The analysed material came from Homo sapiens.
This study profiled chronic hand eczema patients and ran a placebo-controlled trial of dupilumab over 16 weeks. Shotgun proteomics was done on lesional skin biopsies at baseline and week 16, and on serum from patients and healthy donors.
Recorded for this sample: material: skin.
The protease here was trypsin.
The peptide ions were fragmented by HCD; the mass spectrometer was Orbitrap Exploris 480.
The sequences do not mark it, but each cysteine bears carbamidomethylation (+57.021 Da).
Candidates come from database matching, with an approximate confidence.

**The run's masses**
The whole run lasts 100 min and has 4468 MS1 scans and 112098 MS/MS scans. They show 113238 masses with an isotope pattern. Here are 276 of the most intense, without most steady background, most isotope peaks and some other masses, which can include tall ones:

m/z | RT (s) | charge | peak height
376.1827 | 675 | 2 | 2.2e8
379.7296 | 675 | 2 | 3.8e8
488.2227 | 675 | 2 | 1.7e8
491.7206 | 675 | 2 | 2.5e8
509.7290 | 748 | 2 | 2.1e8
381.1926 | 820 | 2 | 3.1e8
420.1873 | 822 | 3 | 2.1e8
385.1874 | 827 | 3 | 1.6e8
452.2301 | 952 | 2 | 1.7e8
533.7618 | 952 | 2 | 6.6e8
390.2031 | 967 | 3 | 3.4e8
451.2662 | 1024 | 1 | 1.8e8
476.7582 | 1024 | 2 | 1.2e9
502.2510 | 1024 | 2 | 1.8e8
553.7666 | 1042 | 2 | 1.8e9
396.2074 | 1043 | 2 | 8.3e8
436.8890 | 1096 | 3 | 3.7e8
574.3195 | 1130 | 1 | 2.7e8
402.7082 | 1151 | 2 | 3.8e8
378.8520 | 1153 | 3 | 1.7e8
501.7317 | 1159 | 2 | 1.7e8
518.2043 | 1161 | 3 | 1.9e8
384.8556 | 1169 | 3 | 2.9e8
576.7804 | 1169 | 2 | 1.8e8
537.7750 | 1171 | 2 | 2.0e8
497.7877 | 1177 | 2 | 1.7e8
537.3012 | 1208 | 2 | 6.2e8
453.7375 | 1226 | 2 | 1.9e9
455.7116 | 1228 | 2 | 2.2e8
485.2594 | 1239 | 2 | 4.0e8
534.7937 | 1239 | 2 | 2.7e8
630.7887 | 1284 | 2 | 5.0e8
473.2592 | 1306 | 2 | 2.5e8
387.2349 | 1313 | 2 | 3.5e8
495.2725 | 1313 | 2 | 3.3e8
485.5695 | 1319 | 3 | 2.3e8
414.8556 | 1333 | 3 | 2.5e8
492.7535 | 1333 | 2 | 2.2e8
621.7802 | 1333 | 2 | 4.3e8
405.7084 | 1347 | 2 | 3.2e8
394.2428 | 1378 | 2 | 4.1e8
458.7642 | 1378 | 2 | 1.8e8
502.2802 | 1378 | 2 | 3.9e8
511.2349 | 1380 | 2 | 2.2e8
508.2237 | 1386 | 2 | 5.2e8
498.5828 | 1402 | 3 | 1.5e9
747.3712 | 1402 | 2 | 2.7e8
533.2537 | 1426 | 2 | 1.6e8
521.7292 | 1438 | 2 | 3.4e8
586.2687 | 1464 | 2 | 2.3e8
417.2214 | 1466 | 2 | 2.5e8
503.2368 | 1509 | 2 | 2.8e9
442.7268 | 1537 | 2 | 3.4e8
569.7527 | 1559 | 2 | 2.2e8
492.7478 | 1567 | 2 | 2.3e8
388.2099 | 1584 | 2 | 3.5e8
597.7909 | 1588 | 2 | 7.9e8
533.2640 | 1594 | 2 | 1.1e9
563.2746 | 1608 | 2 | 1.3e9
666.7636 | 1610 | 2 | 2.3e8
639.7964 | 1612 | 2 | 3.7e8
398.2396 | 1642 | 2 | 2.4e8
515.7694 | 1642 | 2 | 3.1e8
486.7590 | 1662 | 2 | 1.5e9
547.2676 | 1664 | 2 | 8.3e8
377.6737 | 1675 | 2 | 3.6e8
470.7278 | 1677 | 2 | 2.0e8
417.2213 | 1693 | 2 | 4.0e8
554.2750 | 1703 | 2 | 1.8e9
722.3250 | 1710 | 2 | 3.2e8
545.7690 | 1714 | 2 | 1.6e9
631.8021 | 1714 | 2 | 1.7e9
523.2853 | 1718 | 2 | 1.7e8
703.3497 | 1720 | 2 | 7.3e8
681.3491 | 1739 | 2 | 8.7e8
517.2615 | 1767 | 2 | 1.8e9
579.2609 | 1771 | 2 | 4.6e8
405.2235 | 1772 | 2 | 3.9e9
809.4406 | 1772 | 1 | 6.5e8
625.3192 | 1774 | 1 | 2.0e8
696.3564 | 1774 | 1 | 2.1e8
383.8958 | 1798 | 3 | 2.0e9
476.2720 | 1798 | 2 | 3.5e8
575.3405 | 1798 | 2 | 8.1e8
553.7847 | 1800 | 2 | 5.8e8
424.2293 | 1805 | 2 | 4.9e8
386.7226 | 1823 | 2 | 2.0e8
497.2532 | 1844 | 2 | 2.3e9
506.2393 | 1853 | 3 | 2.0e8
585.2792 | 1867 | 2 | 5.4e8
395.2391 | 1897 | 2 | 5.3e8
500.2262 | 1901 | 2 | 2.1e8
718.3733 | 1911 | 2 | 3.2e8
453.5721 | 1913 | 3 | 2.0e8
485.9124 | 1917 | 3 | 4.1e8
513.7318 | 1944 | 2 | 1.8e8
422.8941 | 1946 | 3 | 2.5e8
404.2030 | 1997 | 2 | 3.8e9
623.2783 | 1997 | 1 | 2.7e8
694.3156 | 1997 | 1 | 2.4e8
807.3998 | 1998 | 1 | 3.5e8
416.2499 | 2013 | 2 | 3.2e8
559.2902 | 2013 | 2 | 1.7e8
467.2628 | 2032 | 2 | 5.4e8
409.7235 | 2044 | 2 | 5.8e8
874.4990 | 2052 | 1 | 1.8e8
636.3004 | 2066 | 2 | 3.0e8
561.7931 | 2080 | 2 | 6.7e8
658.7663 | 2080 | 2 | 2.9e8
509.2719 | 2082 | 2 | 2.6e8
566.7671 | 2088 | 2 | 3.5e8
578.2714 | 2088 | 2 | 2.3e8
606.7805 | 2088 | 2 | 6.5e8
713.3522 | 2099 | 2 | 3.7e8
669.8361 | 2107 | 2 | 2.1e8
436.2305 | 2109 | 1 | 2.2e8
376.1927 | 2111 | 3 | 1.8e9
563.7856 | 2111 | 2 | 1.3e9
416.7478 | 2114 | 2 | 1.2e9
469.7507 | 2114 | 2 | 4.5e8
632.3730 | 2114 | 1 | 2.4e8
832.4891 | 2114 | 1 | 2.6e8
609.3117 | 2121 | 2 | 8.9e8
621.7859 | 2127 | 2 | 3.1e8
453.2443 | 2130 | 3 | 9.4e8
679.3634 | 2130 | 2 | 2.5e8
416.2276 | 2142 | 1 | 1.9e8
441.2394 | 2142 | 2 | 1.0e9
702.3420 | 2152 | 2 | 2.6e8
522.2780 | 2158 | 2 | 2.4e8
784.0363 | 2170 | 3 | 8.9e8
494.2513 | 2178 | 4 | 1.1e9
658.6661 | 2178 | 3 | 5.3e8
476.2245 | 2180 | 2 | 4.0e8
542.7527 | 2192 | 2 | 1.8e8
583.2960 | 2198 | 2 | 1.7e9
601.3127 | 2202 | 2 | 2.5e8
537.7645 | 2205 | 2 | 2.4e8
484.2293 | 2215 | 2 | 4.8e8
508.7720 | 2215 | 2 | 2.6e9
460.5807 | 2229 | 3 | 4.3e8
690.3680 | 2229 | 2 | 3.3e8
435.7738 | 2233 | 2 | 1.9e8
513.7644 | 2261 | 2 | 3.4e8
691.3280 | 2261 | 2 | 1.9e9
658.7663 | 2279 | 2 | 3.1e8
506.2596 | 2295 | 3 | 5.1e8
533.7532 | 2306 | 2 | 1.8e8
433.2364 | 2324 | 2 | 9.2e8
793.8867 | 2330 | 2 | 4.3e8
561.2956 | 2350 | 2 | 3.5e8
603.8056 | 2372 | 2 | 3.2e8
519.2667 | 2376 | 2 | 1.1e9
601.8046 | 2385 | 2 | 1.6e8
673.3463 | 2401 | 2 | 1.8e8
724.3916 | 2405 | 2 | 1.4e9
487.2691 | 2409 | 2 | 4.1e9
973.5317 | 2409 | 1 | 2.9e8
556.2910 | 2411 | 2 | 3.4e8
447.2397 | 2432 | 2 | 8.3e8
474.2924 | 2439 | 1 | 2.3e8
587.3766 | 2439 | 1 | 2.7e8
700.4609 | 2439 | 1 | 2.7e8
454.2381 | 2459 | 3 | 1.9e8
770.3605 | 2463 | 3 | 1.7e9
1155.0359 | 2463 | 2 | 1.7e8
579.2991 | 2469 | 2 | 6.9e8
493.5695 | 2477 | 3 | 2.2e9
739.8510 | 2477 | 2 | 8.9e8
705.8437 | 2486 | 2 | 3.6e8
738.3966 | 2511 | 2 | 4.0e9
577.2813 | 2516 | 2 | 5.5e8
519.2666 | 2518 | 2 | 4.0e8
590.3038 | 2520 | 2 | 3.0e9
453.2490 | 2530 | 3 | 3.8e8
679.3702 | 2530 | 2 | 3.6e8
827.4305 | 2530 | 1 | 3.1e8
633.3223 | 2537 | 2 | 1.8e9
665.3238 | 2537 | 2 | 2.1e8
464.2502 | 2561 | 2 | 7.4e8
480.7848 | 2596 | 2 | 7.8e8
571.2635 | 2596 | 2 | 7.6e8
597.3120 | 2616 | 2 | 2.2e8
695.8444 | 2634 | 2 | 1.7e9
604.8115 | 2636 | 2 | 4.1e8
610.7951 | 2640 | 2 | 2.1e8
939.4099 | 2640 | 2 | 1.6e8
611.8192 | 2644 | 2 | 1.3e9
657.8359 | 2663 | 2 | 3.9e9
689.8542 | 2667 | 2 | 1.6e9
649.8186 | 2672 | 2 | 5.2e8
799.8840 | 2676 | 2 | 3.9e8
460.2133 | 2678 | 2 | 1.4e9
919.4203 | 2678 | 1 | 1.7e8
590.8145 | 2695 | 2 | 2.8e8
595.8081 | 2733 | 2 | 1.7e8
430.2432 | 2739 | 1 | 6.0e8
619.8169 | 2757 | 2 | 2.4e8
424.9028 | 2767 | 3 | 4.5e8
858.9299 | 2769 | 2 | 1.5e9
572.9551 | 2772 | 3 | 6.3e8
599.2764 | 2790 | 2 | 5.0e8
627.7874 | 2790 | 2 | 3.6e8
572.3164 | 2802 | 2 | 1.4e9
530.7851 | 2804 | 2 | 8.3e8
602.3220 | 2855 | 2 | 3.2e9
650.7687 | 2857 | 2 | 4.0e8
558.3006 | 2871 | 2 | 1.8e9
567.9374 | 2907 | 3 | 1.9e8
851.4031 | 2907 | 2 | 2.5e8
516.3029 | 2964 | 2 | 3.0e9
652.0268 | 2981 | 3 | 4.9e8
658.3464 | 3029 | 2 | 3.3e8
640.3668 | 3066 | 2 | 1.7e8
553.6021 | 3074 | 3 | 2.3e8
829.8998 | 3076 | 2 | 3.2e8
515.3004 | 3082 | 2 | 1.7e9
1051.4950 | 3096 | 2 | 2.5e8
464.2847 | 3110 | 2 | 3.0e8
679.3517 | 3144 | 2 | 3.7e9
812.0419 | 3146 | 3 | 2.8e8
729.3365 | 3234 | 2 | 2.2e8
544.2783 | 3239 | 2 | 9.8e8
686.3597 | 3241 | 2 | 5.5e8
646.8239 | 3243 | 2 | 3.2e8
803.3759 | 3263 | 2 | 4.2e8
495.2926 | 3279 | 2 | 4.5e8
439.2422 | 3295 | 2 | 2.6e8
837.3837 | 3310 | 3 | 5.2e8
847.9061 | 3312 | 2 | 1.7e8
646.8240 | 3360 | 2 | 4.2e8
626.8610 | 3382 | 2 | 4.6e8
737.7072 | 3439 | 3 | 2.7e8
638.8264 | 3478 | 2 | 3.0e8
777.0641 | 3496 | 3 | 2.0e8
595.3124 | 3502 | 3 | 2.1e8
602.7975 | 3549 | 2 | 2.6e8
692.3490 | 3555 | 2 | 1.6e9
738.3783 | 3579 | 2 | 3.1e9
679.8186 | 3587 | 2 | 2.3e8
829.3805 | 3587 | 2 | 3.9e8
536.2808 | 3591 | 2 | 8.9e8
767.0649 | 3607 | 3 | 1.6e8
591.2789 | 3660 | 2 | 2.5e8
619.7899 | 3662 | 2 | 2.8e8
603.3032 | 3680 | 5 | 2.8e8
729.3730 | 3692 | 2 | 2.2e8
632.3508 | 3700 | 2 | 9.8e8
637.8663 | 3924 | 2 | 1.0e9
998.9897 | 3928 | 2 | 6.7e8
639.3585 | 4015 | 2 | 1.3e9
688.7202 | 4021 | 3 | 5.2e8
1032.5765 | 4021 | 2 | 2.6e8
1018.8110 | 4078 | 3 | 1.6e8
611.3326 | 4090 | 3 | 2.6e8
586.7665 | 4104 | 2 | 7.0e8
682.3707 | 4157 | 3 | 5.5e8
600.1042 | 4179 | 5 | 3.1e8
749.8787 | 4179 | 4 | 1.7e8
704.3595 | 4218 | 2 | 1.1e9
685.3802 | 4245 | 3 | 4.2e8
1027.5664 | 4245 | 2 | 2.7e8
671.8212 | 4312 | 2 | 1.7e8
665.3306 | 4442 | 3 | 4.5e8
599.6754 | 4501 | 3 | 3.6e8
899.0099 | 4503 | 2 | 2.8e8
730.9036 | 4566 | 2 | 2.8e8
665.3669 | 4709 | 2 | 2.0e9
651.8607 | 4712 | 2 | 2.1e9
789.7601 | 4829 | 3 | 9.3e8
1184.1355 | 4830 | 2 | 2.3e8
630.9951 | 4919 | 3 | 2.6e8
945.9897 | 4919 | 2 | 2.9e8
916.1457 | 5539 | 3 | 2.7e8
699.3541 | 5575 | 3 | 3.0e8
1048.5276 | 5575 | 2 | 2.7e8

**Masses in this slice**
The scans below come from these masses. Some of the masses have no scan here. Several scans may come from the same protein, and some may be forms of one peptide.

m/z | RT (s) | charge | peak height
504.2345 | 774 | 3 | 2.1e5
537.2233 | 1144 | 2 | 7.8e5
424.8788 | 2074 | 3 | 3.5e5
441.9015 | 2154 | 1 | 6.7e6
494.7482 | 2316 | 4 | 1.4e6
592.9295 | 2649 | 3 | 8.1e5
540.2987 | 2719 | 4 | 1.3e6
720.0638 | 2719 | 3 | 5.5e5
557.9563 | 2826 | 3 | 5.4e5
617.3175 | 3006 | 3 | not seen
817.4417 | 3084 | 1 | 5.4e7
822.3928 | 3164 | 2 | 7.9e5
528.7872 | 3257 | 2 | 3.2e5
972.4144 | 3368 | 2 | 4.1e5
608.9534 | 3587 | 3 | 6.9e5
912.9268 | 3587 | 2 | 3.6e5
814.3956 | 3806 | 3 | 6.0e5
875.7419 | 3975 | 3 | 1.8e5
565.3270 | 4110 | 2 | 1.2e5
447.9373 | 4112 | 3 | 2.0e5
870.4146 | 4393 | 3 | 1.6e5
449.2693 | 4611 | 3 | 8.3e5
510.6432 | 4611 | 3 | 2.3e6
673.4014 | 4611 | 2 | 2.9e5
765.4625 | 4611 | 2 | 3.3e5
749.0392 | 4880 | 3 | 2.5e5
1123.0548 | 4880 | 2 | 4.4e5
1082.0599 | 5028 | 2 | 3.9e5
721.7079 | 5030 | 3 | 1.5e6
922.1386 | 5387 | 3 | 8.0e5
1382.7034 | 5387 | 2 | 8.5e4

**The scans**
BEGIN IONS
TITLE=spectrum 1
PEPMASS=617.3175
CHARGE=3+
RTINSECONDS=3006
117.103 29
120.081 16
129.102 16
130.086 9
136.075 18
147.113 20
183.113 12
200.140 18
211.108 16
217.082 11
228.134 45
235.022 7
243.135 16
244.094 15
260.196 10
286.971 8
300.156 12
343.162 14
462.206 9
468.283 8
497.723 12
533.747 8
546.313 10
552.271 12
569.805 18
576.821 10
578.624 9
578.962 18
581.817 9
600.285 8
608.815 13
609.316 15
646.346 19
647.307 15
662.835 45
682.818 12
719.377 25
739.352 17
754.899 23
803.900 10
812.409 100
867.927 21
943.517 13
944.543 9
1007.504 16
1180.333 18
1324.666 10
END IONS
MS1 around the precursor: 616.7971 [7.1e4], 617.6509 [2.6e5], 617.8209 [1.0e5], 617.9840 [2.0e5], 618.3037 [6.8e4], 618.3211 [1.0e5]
Top candidate: not identified

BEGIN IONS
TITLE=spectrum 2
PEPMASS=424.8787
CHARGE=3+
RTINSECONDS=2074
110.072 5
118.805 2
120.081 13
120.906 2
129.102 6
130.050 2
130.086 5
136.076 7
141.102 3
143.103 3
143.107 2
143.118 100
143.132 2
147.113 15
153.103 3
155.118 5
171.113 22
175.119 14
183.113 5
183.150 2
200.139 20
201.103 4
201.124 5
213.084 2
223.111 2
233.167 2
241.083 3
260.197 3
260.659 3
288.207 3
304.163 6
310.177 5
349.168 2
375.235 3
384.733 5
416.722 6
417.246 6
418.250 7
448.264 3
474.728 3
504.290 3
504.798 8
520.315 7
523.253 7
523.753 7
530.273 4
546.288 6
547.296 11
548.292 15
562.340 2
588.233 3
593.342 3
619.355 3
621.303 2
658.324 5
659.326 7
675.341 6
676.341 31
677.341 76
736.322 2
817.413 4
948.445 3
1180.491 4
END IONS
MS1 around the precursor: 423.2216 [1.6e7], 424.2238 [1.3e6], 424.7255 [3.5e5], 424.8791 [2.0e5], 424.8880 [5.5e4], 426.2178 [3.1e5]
Top candidate: NLPMCHPLYK
Match confidence: 99%
From: Arachidonate 12-lipoxygenase, 12R-type (ALOX12B, O75342)
Identified fragments: 200.139 = a2; 147.113 = y1; 523.753 = y8++ M+1; 136.076 = Imm-Y; 520.315 = y4; 523.253 = y8++; 129.102 = y1-H2O; 130.086 = y1-NH3; 310.177 = y2; 110.072 = Imm-H; 817.413 = y6; 948.445 = y7; 260.659 = y4++; 474.728 = y7++; 349.168 = y8+++

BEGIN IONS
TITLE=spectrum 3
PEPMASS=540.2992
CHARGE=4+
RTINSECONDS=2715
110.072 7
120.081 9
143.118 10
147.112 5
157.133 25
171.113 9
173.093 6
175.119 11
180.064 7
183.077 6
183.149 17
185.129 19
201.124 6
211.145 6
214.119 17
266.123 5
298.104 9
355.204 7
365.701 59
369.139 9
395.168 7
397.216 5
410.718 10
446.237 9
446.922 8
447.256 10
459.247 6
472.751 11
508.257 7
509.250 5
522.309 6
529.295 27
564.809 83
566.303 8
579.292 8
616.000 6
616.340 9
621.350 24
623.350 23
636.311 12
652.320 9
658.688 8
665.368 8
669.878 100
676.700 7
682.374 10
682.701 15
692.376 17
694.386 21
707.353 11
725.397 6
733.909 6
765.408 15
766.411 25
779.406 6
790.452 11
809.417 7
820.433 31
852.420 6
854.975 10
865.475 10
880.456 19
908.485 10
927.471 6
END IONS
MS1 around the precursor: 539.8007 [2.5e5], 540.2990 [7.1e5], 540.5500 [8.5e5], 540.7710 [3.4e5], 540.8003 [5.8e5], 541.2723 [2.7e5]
Top candidate: LAAGHELQPLAIVDQRPSSR
Match confidence: 99%
From: Gap junction alpha-1 protein (GJA1, P17302)
Identified fragments: 669.878 = y12++; 564.809 = y10++; 365.701 = y6++; 820.433 = b8; 529.295 = y9++; 157.133 = a2; 621.350 = y11++; 185.129 = b2; 183.149 = internal-PL-CO; 692.376 = b7; 175.119 = y1; 472.751 = y8++; 790.452 = y14++; 447.256 = y12+++ M+1; 410.718 = b8++; 682.374 = y19+++; 854.975 = y15++; 446.237 = y4; 616.340 = y16+++ M+1; 658.688 = y18+++; 446.922 = y12+++; 579.292 = b6; 395.168 = internal-AGHE; 110.072 = Imm-H; 211.145 = internal-PL; 725.397 = y13-NH3++; 616.000 = y16+++; 927.471 = y8-NH3; 459.247 = b9++; 733.909 = y13++; 266.123 = internal-AGH

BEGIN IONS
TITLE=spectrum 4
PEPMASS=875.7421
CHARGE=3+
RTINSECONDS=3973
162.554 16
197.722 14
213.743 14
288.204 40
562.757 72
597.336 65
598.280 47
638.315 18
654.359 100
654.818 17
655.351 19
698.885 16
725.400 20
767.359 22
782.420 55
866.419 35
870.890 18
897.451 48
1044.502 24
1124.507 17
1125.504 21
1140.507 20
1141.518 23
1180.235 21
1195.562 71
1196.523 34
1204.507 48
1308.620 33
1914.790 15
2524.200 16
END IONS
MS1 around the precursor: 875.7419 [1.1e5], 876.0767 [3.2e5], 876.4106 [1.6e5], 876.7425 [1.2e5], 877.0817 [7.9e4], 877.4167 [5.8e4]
Top candidate: CVGHALEVEEALLCM[Oxidation]DGAGPPDLR
Match confidence: 99%
From: Thymidine phosphorylase (TYMP, P19971)
Identified fragments: 654.359 = y6; 562.757 = b10++; 1195.562 = b11; 597.336 = y5; 782.420 = y8; 1204.507 = y11; 897.451 = y9; 598.280 = b11++; 288.204 = y2; 866.419 = b8; 1308.620 = b12; 1141.518 = y11-CH4SO M+1; 767.359 = b7; 1125.504 = b10 M+1; 1140.507 = y11-CH4SO; 725.400 = y7; 638.315 = b6; 654.818 = b12++; 1124.507 = b10

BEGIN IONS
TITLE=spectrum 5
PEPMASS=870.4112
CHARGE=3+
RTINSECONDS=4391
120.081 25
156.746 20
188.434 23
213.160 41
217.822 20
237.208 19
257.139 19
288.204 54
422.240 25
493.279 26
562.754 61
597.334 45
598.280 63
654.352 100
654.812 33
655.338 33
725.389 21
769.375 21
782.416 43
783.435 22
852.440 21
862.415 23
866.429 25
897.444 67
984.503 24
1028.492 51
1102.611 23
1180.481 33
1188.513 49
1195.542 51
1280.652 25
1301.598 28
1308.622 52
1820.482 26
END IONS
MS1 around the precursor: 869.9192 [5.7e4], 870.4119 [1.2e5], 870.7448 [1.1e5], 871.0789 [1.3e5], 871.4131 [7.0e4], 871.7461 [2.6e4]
Against scan 4, the neutral mass is about 15.99 Da lighter. Recurring here: that scan's b12, b12++, y2, y5, y6, y7, y8 and y9. Moved by the same mass: that scan's y11 to 1188.513.
Top candidate: CVGHALEVEEALLCMDGAGPPDLR
Match confidence: 99%
From: Thymidine phosphorylase (TYMP, P19971)
Identified fragments: 654.352 = y6; 897.444 = y9; 598.280 = b11++; 562.754 = b10++; 288.204 = y2; 1308.622 = b12; 1195.542 = b11; 1028.492 = y10; 1188.513 = y11; 597.334 = y5; 782.416 = y8; 654.812 = b12++; 1301.598 = y12; 866.429 = b8; 725.389 = y7

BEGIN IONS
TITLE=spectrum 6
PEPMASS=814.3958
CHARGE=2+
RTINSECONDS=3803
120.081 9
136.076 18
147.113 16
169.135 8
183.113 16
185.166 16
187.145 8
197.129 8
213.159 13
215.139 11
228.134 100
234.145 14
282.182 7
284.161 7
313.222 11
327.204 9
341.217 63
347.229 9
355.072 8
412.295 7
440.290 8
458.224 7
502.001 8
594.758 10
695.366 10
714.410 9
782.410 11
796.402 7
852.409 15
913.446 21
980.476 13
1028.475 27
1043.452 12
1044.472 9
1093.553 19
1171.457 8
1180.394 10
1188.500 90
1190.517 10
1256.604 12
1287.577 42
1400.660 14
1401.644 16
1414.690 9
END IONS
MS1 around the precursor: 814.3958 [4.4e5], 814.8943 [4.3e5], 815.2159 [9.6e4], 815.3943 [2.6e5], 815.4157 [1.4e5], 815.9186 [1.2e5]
Top candidate: GAVLVCDMSSNFLSK
Match confidence: 99%
From: Phosphoserine aminotransferase (PSAT1, Q9Y617)
Identified fragments: 228.134 = b3; 1188.500 = y10; 341.217 = b4; 1287.577 = y11; 1028.475 = y9; 913.446 = y8; 147.113 = y1; 185.166 = internal-VL-CO; 234.145 = y2; 1400.660 = y12; 213.159 = internal-VL; 782.410 = y7; 313.222 = a4; 695.366 = y6; 594.758 = y10++; 120.081 = Imm-F; 347.229 = y3; 440.290 = b5; 412.295 = a5

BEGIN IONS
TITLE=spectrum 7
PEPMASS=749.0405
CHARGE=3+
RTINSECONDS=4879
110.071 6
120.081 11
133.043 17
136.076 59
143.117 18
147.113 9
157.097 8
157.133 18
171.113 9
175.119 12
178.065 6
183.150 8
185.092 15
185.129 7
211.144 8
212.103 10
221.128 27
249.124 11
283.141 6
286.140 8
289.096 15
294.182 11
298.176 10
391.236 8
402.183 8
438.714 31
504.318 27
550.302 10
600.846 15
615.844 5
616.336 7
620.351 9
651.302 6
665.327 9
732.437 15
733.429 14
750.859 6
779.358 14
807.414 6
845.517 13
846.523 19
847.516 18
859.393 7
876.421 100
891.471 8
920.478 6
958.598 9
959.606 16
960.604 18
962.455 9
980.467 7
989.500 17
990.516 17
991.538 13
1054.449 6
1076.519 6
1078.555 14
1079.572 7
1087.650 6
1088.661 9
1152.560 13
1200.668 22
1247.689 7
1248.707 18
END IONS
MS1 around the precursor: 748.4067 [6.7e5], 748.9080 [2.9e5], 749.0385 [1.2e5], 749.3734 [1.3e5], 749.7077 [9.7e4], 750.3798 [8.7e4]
Top candidate: ALSELTYDSLYLPNDFVER
Match confidence: 99%
From: Arachidonate 12-lipoxygenase, 12R-type (ALOX12B, O75342)
Identified fragments: 876.421 = y7; 136.076 = Imm-Y; 438.714 = y7++; 157.133 = a2; 989.500 = y8; 779.358 = y6; 1152.560 = y9; 175.119 = y1; 120.081 = Imm-F; 550.302 = y4; 665.327 = y5; 962.455 = b9-H2O; 185.129 = b2; 859.393 = y7-NH3; 980.467 = b9

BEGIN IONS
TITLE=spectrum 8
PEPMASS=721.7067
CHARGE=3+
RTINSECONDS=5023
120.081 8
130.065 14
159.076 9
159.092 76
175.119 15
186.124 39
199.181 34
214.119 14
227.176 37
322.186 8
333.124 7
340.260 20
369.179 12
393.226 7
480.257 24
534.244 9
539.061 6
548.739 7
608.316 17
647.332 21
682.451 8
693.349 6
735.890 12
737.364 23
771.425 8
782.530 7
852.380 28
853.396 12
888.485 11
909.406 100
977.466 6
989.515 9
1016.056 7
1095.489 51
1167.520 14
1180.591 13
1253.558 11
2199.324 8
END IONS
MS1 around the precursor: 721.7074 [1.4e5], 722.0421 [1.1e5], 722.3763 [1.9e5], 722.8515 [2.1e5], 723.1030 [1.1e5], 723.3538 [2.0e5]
Top candidate: ILLLGTAVESAWGDEQSAFR
Match confidence: 99%
From: Gap junction alpha-1 protein (GJA1, P17302)
Identified fragments: 909.406 = y8; 159.092 = Imm-W; 1095.489 = y9; 227.176 = b2; 199.181 = a2; 852.380 = y7; 480.257 = y4; 737.364 = y6; 340.260 = b3; 608.316 = y5; 175.119 = y1; 369.179 = y6++; 1253.558 = y11; 159.076 = internal-GT; 682.451 = b7; 120.081 = Imm-F; 322.186 = y2; 393.226 = y3

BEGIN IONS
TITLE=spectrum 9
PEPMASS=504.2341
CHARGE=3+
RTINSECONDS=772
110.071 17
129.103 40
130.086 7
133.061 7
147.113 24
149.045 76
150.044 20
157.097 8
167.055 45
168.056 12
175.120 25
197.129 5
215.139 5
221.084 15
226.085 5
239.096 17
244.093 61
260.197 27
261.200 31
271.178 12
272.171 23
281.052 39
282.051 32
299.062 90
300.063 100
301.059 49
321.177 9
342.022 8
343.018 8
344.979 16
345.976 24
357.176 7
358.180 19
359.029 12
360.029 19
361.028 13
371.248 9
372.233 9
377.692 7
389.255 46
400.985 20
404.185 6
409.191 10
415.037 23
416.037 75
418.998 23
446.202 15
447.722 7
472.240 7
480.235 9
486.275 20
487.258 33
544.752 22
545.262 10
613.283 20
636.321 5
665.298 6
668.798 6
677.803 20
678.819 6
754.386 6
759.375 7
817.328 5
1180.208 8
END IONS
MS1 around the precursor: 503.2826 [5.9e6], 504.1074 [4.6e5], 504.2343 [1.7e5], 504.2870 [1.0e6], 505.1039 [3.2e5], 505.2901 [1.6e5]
Top candidate: GVEHEASRDEEPR
Match confidence: 90%
From: Ly6/PLAUR domain-containing protein 3 (LYPD3, O95274)
Identified fragments: 129.103 = a2; 175.120 = y1; 272.171 = y2; 544.752 = y9++; 677.803 = y11++; 613.283 = y10++; 110.071 = Imm-H; 409.191 = y10+++; 480.235 = y8++; 157.097 = b2; 668.798 = b12++

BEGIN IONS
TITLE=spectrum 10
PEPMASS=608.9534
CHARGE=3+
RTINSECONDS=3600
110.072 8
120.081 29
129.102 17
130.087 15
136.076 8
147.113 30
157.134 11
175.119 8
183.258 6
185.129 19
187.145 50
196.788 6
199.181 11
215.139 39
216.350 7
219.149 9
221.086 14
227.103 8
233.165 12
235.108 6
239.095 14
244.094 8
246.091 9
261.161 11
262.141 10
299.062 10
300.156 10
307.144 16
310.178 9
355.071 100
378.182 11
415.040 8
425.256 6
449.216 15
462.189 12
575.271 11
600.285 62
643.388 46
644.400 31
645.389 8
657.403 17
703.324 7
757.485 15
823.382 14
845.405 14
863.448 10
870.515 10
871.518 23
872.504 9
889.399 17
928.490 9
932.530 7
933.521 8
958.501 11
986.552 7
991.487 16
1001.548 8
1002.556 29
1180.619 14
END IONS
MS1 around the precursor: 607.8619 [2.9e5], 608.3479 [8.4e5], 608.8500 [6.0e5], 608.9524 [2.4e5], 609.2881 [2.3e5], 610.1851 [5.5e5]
Top candidate: PGCFIAGADINM[Oxidation]LAACK
Match confidence: 99%
From: Trifunctional enzyme subunit alpha, mitochondrial (HADHA, P40939)
Identified fragments: 147.113 = y1; 120.081 = Imm-F; 129.102 = y1-H2O; 889.399 = b9; 307.144 = y2; 449.216 = y4; 130.087 = y1-NH3; 823.382 = y7; 462.189 = b4; 575.271 = b5; 378.182 = y3; 703.324 = b7

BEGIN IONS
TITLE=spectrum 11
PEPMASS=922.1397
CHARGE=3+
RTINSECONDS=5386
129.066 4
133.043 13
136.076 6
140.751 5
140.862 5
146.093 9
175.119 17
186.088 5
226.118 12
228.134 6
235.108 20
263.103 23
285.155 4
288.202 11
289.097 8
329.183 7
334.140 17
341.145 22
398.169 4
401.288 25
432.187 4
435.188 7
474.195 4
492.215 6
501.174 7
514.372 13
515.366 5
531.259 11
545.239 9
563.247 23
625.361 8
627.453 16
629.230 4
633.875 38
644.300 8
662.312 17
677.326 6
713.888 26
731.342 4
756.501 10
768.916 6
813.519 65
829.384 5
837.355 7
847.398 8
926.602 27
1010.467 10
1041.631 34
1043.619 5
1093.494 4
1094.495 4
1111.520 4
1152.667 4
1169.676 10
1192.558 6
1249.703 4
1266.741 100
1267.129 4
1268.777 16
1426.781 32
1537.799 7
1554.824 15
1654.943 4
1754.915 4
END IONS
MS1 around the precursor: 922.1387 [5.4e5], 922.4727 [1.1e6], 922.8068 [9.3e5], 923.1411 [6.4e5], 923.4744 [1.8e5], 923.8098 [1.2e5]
Top candidate: DFATGAVGQYTVQCPQDLGELIIIR
Match confidence: 99%
From: Arachidonate 12-lipoxygenase, 12R-type (ALOX12B, O75342)
Identified fragments: 1266.741 = y11; 813.519 = y7; 633.875 = y11++; 1041.631 = y9; 1426.781 = y12; 926.602 = y8; 713.888 = y12++; 401.288 = y3; 563.247 = b6; 263.103 = b2; 341.145 = internal-PQD; 235.108 = a2; 334.140 = b3; 175.119 = y1; 662.312 = b7; 627.453 = y5; 1554.824 = y13; 514.372 = y4; 133.043 = Imm-C(cam); 226.118 = internal-PQ; 288.202 = y2; 756.501 = y6; 1010.467 = b10; 1169.676 = y10; 545.239 = b6-H2O; 847.398 = b9; 289.097 = internal-QC; 625.361 = y11-NH3++; 644.300 = b7-H2O; 329.183 = internal-TVQ; 1537.799 = y13-NH3; 501.174 = internal-CPQD; 435.188 = b4; 768.916 = y13-H2O++; 228.134 = internal-VQ; 1192.558 = b12-H2O; 136.076 = Imm-Y; 492.215 = b5; 829.384 = b9-H2O; 186.088 = internal-GQ; 474.195 = b5-H2O; 1152.667 = y10-NH3; 129.066 = internal-GA; 285.155 = internal-VGQ; 1094.495 = b11-NH3; 1111.520 = b11; 1249.703 = y11-NH3; 1093.494 = b11-H2O

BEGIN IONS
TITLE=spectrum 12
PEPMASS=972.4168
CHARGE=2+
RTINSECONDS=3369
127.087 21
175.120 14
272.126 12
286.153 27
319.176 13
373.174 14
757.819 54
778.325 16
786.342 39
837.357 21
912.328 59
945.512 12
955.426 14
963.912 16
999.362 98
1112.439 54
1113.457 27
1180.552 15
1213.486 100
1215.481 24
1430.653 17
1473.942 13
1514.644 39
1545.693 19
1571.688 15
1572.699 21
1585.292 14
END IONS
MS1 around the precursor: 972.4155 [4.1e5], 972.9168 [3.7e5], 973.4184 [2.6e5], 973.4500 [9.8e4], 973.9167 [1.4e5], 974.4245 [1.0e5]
Top candidate: DGVTGPGFTLSGSCCQ[Deamidated]GSR
Match confidence: 95%
From: Ly6/PLAUR domain-containing protein 3 (LYPD3, O95274)
Identified fragments: 1213.486 = y11; 999.362 = y9; 912.328 = y8; 1112.439 = y10; 757.819 = y14++; 786.342 = y15++; 1514.644 = y14; 1572.699 = y15 M+1; 963.912 = precursor-NH3++; 1571.688 = y15; 175.120 = y1; 373.174 = b4; 319.176 = y3; 272.126 = b3

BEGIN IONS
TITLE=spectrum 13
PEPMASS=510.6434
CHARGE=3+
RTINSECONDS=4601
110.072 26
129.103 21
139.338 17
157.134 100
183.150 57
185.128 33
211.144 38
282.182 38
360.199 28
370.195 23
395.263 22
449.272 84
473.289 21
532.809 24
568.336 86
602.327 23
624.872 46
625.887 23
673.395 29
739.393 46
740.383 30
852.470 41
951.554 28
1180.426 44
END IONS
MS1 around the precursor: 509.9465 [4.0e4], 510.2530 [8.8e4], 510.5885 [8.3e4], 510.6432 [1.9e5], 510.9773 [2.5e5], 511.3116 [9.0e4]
Top candidate: ALPLALVLHELGAGR
Match confidence: 99%
From: Thymidine phosphorylase (TYMP, P19971)
Identified fragments: 157.134 = a2; 568.336 = y11++; 449.272 = y13+++; 183.150 = internal-LP-CO; 739.393 = y7; 624.872 = y12++; 852.470 = y8; 282.182 = b3; 211.144 = internal-LP; 185.128 = b2; 673.395 = y13++; 951.554 = y9; 360.199 = y4; 110.072 = Imm-H; 532.809 = y10++; 370.195 = y7++; 602.327 = y6; 395.263 = b4; 473.289 = y5

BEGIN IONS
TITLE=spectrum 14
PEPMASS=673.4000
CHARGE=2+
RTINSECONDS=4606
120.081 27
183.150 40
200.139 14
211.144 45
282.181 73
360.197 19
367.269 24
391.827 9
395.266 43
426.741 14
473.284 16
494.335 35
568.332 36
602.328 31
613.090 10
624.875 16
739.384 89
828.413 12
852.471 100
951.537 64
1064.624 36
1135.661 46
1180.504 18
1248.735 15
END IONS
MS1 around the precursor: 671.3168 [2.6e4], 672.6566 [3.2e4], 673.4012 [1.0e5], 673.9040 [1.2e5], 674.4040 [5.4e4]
Compared with scan 13, the neutral mass is about 184.12 Da lighter. The two peak together, so the shorter may have broken off the longer in the ion source. Shared peaks include scan 13's y4, y5, y6, y7, y8, y9, y11++ and y12++. Moved by the same mass: that scan's b4 to 211.144 (b2 here).
Top candidate: PLALVLHELGAGR
Match confidence: 99%
From: Thymidine phosphorylase (TYMP, P19971)
Identified fragments: 852.471 = y8; 739.384 = y7; 282.181 = b3; 951.537 = y9; 1135.661 = y11; 211.144 = b2; 395.266 = b4; 183.150 = a2; 1064.624 = y10; 568.332 = y11++; 494.335 = b5; 602.328 = y6; 367.269 = a4; 360.197 = y4; 624.875 = y12++; 473.284 = y5; 1248.735 = y12; 426.741 = y8++

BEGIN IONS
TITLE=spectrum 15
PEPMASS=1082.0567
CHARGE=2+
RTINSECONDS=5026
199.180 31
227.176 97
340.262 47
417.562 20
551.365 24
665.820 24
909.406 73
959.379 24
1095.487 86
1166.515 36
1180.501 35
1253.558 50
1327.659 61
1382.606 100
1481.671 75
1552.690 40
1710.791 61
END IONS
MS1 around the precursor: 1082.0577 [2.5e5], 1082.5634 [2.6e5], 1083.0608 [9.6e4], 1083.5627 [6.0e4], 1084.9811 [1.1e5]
Same neutral mass as scan 8, in a different charge state and at about the same time. The peaks in common include scan 8's b2, b3, y8, y9 and y11.
Top candidate: ILLLGTAVESAWGDEQSAFR
Match confidence: 99%
From: Gap junction alpha-1 protein (GJA1, P17302)
Identified fragments: 1382.606 = y12; 227.176 = b2; 1095.487 = y9; 1481.671 = y13; 909.406 = y8; 1710.791 = y16; 1253.558 = y11; 340.262 = b3; 1552.690 = y14; 1166.515 = y10; 199.180 = a2

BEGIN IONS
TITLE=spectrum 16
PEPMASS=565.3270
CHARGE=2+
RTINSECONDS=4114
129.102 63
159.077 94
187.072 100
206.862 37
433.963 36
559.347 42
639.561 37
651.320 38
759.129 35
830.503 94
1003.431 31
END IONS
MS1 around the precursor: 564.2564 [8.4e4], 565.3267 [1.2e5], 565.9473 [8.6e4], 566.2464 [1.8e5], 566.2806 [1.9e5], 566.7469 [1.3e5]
Top candidate: EGLSALVVDVK
Match confidence: 85%
From: Thymidine phosphorylase (TYMP, P19971)
Identified fragments: 187.072 = b2; 159.077 = a2; 830.503 = y8; 129.102 = y1-H2O; 559.347 = y5

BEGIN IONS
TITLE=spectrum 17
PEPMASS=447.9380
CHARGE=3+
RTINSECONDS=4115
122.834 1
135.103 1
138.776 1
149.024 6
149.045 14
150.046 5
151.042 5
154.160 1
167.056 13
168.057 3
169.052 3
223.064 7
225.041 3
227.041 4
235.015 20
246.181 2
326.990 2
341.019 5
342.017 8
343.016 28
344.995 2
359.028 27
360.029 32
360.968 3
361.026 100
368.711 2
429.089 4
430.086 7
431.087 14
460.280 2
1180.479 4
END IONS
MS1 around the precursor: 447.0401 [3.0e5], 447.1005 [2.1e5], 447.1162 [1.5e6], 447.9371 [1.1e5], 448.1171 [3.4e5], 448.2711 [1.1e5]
Top candidate: LVEGLSALVVDVK
Match confidence: 60%
From: Thymidine phosphorylase (TYMP, P19971), if the peptide is right
Identified fragments: 246.181 = y2; 460.280 = y4

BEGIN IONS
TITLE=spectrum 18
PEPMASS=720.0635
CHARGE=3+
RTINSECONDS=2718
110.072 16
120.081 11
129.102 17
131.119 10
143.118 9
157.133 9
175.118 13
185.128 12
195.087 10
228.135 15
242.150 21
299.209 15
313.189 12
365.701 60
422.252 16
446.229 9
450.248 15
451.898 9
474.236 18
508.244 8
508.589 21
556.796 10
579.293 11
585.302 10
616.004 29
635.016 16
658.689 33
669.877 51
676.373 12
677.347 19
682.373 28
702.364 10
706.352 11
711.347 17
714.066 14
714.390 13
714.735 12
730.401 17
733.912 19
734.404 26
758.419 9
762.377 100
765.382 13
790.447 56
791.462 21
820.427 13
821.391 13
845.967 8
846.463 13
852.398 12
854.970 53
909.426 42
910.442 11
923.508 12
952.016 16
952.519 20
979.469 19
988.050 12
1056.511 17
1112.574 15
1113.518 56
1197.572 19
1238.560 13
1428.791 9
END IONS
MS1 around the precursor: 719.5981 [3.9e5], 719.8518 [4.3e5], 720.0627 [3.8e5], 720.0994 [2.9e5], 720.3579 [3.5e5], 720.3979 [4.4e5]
Same neutral mass as scan 3, at another charge and at about the same time. Shared peaks include scan 3's y4, y6++, y12++, y13++, y14++, y15++, y18+++ and y19+++.
Top candidate: LAAGHELQPLAIVDQRPSSR
Match confidence: 99%
From: Gap junction alpha-1 protein (GJA1, P17302)
Identified fragments: 365.701 = y6++; 790.447 = y14++; 854.970 = y15++; 669.877 = y12++; 658.689 = y18+++; 682.373 = y19+++; 952.519 = y17++ M+1; 733.912 = y13++; 730.401 = y6; 110.072 = Imm-H; 952.016 = y17++; 422.252 = a5; 450.248 = b5; 714.066 = precursor-H2O+++; 175.118 = y1; 846.463 = y15-NH3++; 714.390 = precursor-NH3+++; 820.427 = b8; 185.128 = b2; 313.189 = b4; 923.508 = y16++; 579.293 = b6; 585.302 = y5-NH3; 157.133 = a2; 1428.791 = b14; 446.229 = y4; 845.967 = y15-H2O++

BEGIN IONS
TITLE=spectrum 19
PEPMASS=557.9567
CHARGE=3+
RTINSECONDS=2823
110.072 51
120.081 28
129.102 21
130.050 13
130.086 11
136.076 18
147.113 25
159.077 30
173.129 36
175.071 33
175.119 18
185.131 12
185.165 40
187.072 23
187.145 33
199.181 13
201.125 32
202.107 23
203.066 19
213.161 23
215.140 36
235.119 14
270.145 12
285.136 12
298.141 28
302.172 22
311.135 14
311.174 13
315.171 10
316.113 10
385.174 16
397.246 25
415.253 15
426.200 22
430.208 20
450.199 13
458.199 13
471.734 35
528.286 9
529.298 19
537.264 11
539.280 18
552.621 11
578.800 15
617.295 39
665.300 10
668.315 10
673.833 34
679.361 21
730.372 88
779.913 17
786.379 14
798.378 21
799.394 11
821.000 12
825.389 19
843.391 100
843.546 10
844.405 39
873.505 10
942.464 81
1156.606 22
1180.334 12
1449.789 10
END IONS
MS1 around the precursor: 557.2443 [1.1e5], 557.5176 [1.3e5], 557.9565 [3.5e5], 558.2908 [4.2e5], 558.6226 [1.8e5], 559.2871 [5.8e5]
Top candidate: DSISLTIVGTQGESHK
Match confidence: 90%
From: Arachidonate 12-lipoxygenase, 12R-type (ALOX12B, O75342)
Identified fragments: 843.391 = y8; 942.464 = y9; 110.072 = Imm-H; 471.734 = y9++; 175.071 = a2; 298.141 = b3-H2O; 147.113 = y1; 302.172 = internal-SLT; 1156.606 = y11; 129.102 = y1-H2O; 825.389 = y8-H2O; 203.066 = b2; 385.174 = b4-H2O; 578.800 = y11++; 415.253 = internal-ISLT; 786.379 = y7; 130.086 = y1-NH3; 528.286 = y10++

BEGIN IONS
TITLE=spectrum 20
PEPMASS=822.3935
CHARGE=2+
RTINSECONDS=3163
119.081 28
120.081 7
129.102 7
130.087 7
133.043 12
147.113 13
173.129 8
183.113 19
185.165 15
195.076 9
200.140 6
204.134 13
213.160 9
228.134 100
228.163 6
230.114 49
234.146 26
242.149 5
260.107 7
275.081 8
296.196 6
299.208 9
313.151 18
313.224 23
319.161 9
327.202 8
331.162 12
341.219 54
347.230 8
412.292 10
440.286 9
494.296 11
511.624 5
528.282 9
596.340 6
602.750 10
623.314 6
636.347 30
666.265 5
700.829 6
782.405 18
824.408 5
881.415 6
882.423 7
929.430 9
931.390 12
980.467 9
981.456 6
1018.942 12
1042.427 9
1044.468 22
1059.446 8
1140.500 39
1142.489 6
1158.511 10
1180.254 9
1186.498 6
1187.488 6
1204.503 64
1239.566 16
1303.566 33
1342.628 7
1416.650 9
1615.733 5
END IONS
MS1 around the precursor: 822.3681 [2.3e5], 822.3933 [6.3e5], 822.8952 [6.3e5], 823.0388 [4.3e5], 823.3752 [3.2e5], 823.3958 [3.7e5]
Against scan 6, the neutral mass is about 16.00 Da heavier. Shared peaks include that scan's b3, b4, b5, y1, y2, y3 and y7. Moved by the same mass, divided by the ion's charge: scan 6's y8 to 929.430, y9 to 1044.468, y10 to 1204.503, y10++ to 602.750, y11 to 1303.566.
Top candidate: GAVLVCDM[Oxidation]SSNFLSK
Match confidence: 99%
From: Phosphoserine aminotransferase (PSAT1, Q9Y617)
Identified fragments: 228.134 = b3; 1204.503 = y10; 341.219 = b4; 1140.500 = y10-CH4SO; 1303.566 = y11; 234.146 = y2; 313.224 = a4; 1044.468 = y9; 782.405 = y7; 1239.566 = y11-CH4SO; 185.165 = internal-VL-CO; 147.113 = y1; 133.043 = Imm-C(cam); 931.390 = b9-H2O; 494.296 = y4; 602.750 = y10++; 412.292 = a5; 213.160 = internal-VL; 440.286 = b5; 1416.650 = y12; 929.430 = y8; 980.467 = y9-CH4SO; 347.230 = y3; 120.081 = Imm-F; 260.107 = internal-VC; 130.087 = y1-NH3; 129.102 = y1-H2O; 200.140 = a3; 1186.498 = y10-H2O

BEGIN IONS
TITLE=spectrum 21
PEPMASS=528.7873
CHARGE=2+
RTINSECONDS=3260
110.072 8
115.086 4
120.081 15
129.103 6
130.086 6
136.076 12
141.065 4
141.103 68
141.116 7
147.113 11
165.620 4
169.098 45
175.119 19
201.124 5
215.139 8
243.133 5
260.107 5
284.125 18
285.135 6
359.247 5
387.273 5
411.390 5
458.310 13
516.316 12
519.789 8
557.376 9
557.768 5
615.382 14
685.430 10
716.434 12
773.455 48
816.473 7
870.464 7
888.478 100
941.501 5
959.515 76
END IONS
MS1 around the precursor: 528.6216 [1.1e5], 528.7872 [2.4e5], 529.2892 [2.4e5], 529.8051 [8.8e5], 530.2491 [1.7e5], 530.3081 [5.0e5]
Top candidate: PADGTVELVR
Match confidence: 99%
From: Thymidine phosphorylase (TYMP, P19971)
Identified fragments: 888.478 = y8; 959.515 = y9; 141.103 = a2; 773.455 = y7; 169.098 = b2; 175.119 = y1; 284.125 = b3; 615.382 = y5; 516.316 = y4; 716.434 = y6; 519.789 = precursor-H2O++; 215.139 = internal-EL-CO; 870.464 = y8-H2O; 941.501 = y9-H2O; 243.133 = internal-EL; 201.124 = internal-TV; 387.273 = y3

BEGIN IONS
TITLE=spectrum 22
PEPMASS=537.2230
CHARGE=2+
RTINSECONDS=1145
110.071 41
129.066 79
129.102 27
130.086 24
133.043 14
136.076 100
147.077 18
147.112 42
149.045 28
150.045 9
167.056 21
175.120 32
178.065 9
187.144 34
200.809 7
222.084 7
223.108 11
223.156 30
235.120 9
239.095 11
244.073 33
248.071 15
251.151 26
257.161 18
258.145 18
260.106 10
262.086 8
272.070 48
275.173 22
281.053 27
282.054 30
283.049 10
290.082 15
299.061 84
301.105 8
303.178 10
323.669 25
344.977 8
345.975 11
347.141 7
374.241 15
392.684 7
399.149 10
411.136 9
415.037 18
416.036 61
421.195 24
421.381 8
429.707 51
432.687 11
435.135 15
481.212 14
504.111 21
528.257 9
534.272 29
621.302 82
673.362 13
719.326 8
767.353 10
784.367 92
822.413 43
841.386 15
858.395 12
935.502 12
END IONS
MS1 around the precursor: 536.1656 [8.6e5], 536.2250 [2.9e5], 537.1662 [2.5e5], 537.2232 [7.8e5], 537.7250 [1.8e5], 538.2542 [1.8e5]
Top candidate: ECYSCVQK
Match confidence: 99%
From: Ly6/PLAUR domain-containing protein 3 (LYPD3, O95274)
Identified fragments: 136.076 = Imm-Y; 784.367 = y6; 621.302 = y5; 272.070 = b2-H2O; 147.112 = y1; 534.272 = y4; 129.102 = y1-H2O; 130.086 = y1-NH3; 275.173 = y2; 258.145 = y2-NH3; 257.161 = y2-H2O; 435.135 = b3-H2O; 290.082 = b2; 374.241 = y3; 133.043 = Imm-C(cam); 767.353 = y6-NH3; 411.136 = internal-CYS; 262.086 = a2; 347.141 = internal-SCV; 392.684 = y6++

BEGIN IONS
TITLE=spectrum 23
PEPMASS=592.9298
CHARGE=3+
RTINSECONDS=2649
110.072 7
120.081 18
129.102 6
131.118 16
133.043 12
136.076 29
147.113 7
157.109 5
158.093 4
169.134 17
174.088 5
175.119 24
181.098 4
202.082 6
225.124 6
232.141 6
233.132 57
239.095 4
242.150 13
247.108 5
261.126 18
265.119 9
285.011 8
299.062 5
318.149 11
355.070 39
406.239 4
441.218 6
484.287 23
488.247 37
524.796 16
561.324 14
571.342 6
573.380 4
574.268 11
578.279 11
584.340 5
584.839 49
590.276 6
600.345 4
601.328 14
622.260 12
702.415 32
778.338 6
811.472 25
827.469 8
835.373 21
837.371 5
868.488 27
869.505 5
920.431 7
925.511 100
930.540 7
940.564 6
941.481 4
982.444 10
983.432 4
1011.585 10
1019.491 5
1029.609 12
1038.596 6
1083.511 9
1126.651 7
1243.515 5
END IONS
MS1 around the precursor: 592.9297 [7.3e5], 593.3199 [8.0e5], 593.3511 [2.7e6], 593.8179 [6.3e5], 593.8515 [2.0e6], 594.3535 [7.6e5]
Top candidate: IQEYCYDNIHFM[Oxidation]K
Match confidence: 90%
From: eIF5-mimic protein 2 (BZW1, Q7L1Q6)
Identified fragments: 136.076 = Imm-Y; 120.081 = Imm-F; 242.150 = b2; 133.043 = Imm-C(cam); 622.260 = y9++; 578.279 = y4; 1083.511 = y8; 147.113 = y1; 920.431 = y7; 110.072 = Imm-H; 225.124 = b2-NH3; 441.218 = y3; 129.102 = y1-H2O; 1019.491 = y8-CH4SO; 1243.515 = y9
Probable co-eluting peptide: RVLDELTLAR (2+, m/z 593.35): 175.119 = y1; 484.287 = b4; 702.415 = y6; 827.469 = b7; 1011.585 = b9

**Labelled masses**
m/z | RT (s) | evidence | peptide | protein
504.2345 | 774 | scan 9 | GVEHEASRDEEPR | LYPD3
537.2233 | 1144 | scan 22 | ECYSCVQK | LYPD3
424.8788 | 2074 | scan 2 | NLPMCHPLYK | ALOX12B
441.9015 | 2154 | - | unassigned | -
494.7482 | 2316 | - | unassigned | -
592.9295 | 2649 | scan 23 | IQEYCYDNIHFM[Oxidation]K | BZW1
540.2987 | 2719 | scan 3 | LAAGHELQPLAIVDQRPSSR | GJA1
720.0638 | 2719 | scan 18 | LAAGHELQPLAIVDQRPSSR | GJA1
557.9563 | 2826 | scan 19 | DSISLTIVGTQGESHK | ALOX12B
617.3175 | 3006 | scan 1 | unassigned | -
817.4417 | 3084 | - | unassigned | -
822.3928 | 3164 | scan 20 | GAVLVCDM[Oxidation]SSNFLSK | PSAT1
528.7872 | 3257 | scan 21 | PADGTVELVR | TYMP
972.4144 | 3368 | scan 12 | DGVTGPGFTLSGSCCQ[Deamidated]GSR | LYPD3
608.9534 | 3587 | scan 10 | PGCFIAGADINM[Oxidation]LAACK | HADHA
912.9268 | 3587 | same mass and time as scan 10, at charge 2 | PGCFIAGADINM[Oxidation]LAACK | HADHA
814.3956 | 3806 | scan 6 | GAVLVCDMSSNFLSK | PSAT1
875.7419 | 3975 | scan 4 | CVGHALEVEEALLCM[Oxidation]DGAGPPDLR | TYMP
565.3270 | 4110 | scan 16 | EGLSALVVDVK | TYMP
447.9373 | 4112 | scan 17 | LVEGLSALVVDVK (uncertain) | TYMP, if the peptide is right
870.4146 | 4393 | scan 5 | CVGHALEVEEALLCMDGAGPPDLR | TYMP
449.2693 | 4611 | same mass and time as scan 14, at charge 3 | PLALVLHELGAGR | TYMP
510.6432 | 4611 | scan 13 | ALPLALVLHELGAGR | TYMP
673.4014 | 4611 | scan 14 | PLALVLHELGAGR | TYMP
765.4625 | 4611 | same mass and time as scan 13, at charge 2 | ALPLALVLHELGAGR | TYMP
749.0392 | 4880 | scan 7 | ALSELTYDSLYLPNDFVER | ALOX12B
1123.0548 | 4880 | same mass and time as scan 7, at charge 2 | ALSELTYDSLYLPNDFVER | ALOX12B
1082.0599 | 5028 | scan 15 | ILLLGTAVESAWGDEQSAFR | GJA1
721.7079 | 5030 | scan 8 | ILLLGTAVESAWGDEQSAFR | GJA1
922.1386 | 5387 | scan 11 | DFATGAVGQYTVQCPQDLGELIIIR | ALOX12B
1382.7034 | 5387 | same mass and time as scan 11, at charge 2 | DFATGAVGQYTVQCPQDLGELIIIR | ALOX12B

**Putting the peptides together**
- Scans 2, 7, 11 and 19: 4 peptides of Arachidonate 12-lipoxygenase, 12R-type (ALOX12B, O75342). These scans cover residues 20-35, 44-68, 416-425 and 470-488 of its 701 residues.
- Scans 3, 8, 15 and 18: 2 peptides of Gap junction alpha-1 protein (GJA1, P17302). These scans cover residues 34-53 and 347-366 of its 382 residues.
- Scans 4, 5, 13, 14, 16 and 21: 5 peptides of Thymidine phosphorylase (TYMP, P19971). These scans cover residues 225-235, 280-303 and 384-408 of its 482 residues. Scan 17 may belong here too.
- Scans 9, 12 and 22: 3 peptides of Ly6/PLAUR domain-containing protein 3 (LYPD3, O95274). These scans cover residues 32-39, 202-220 and 283-295 of its 346 residues.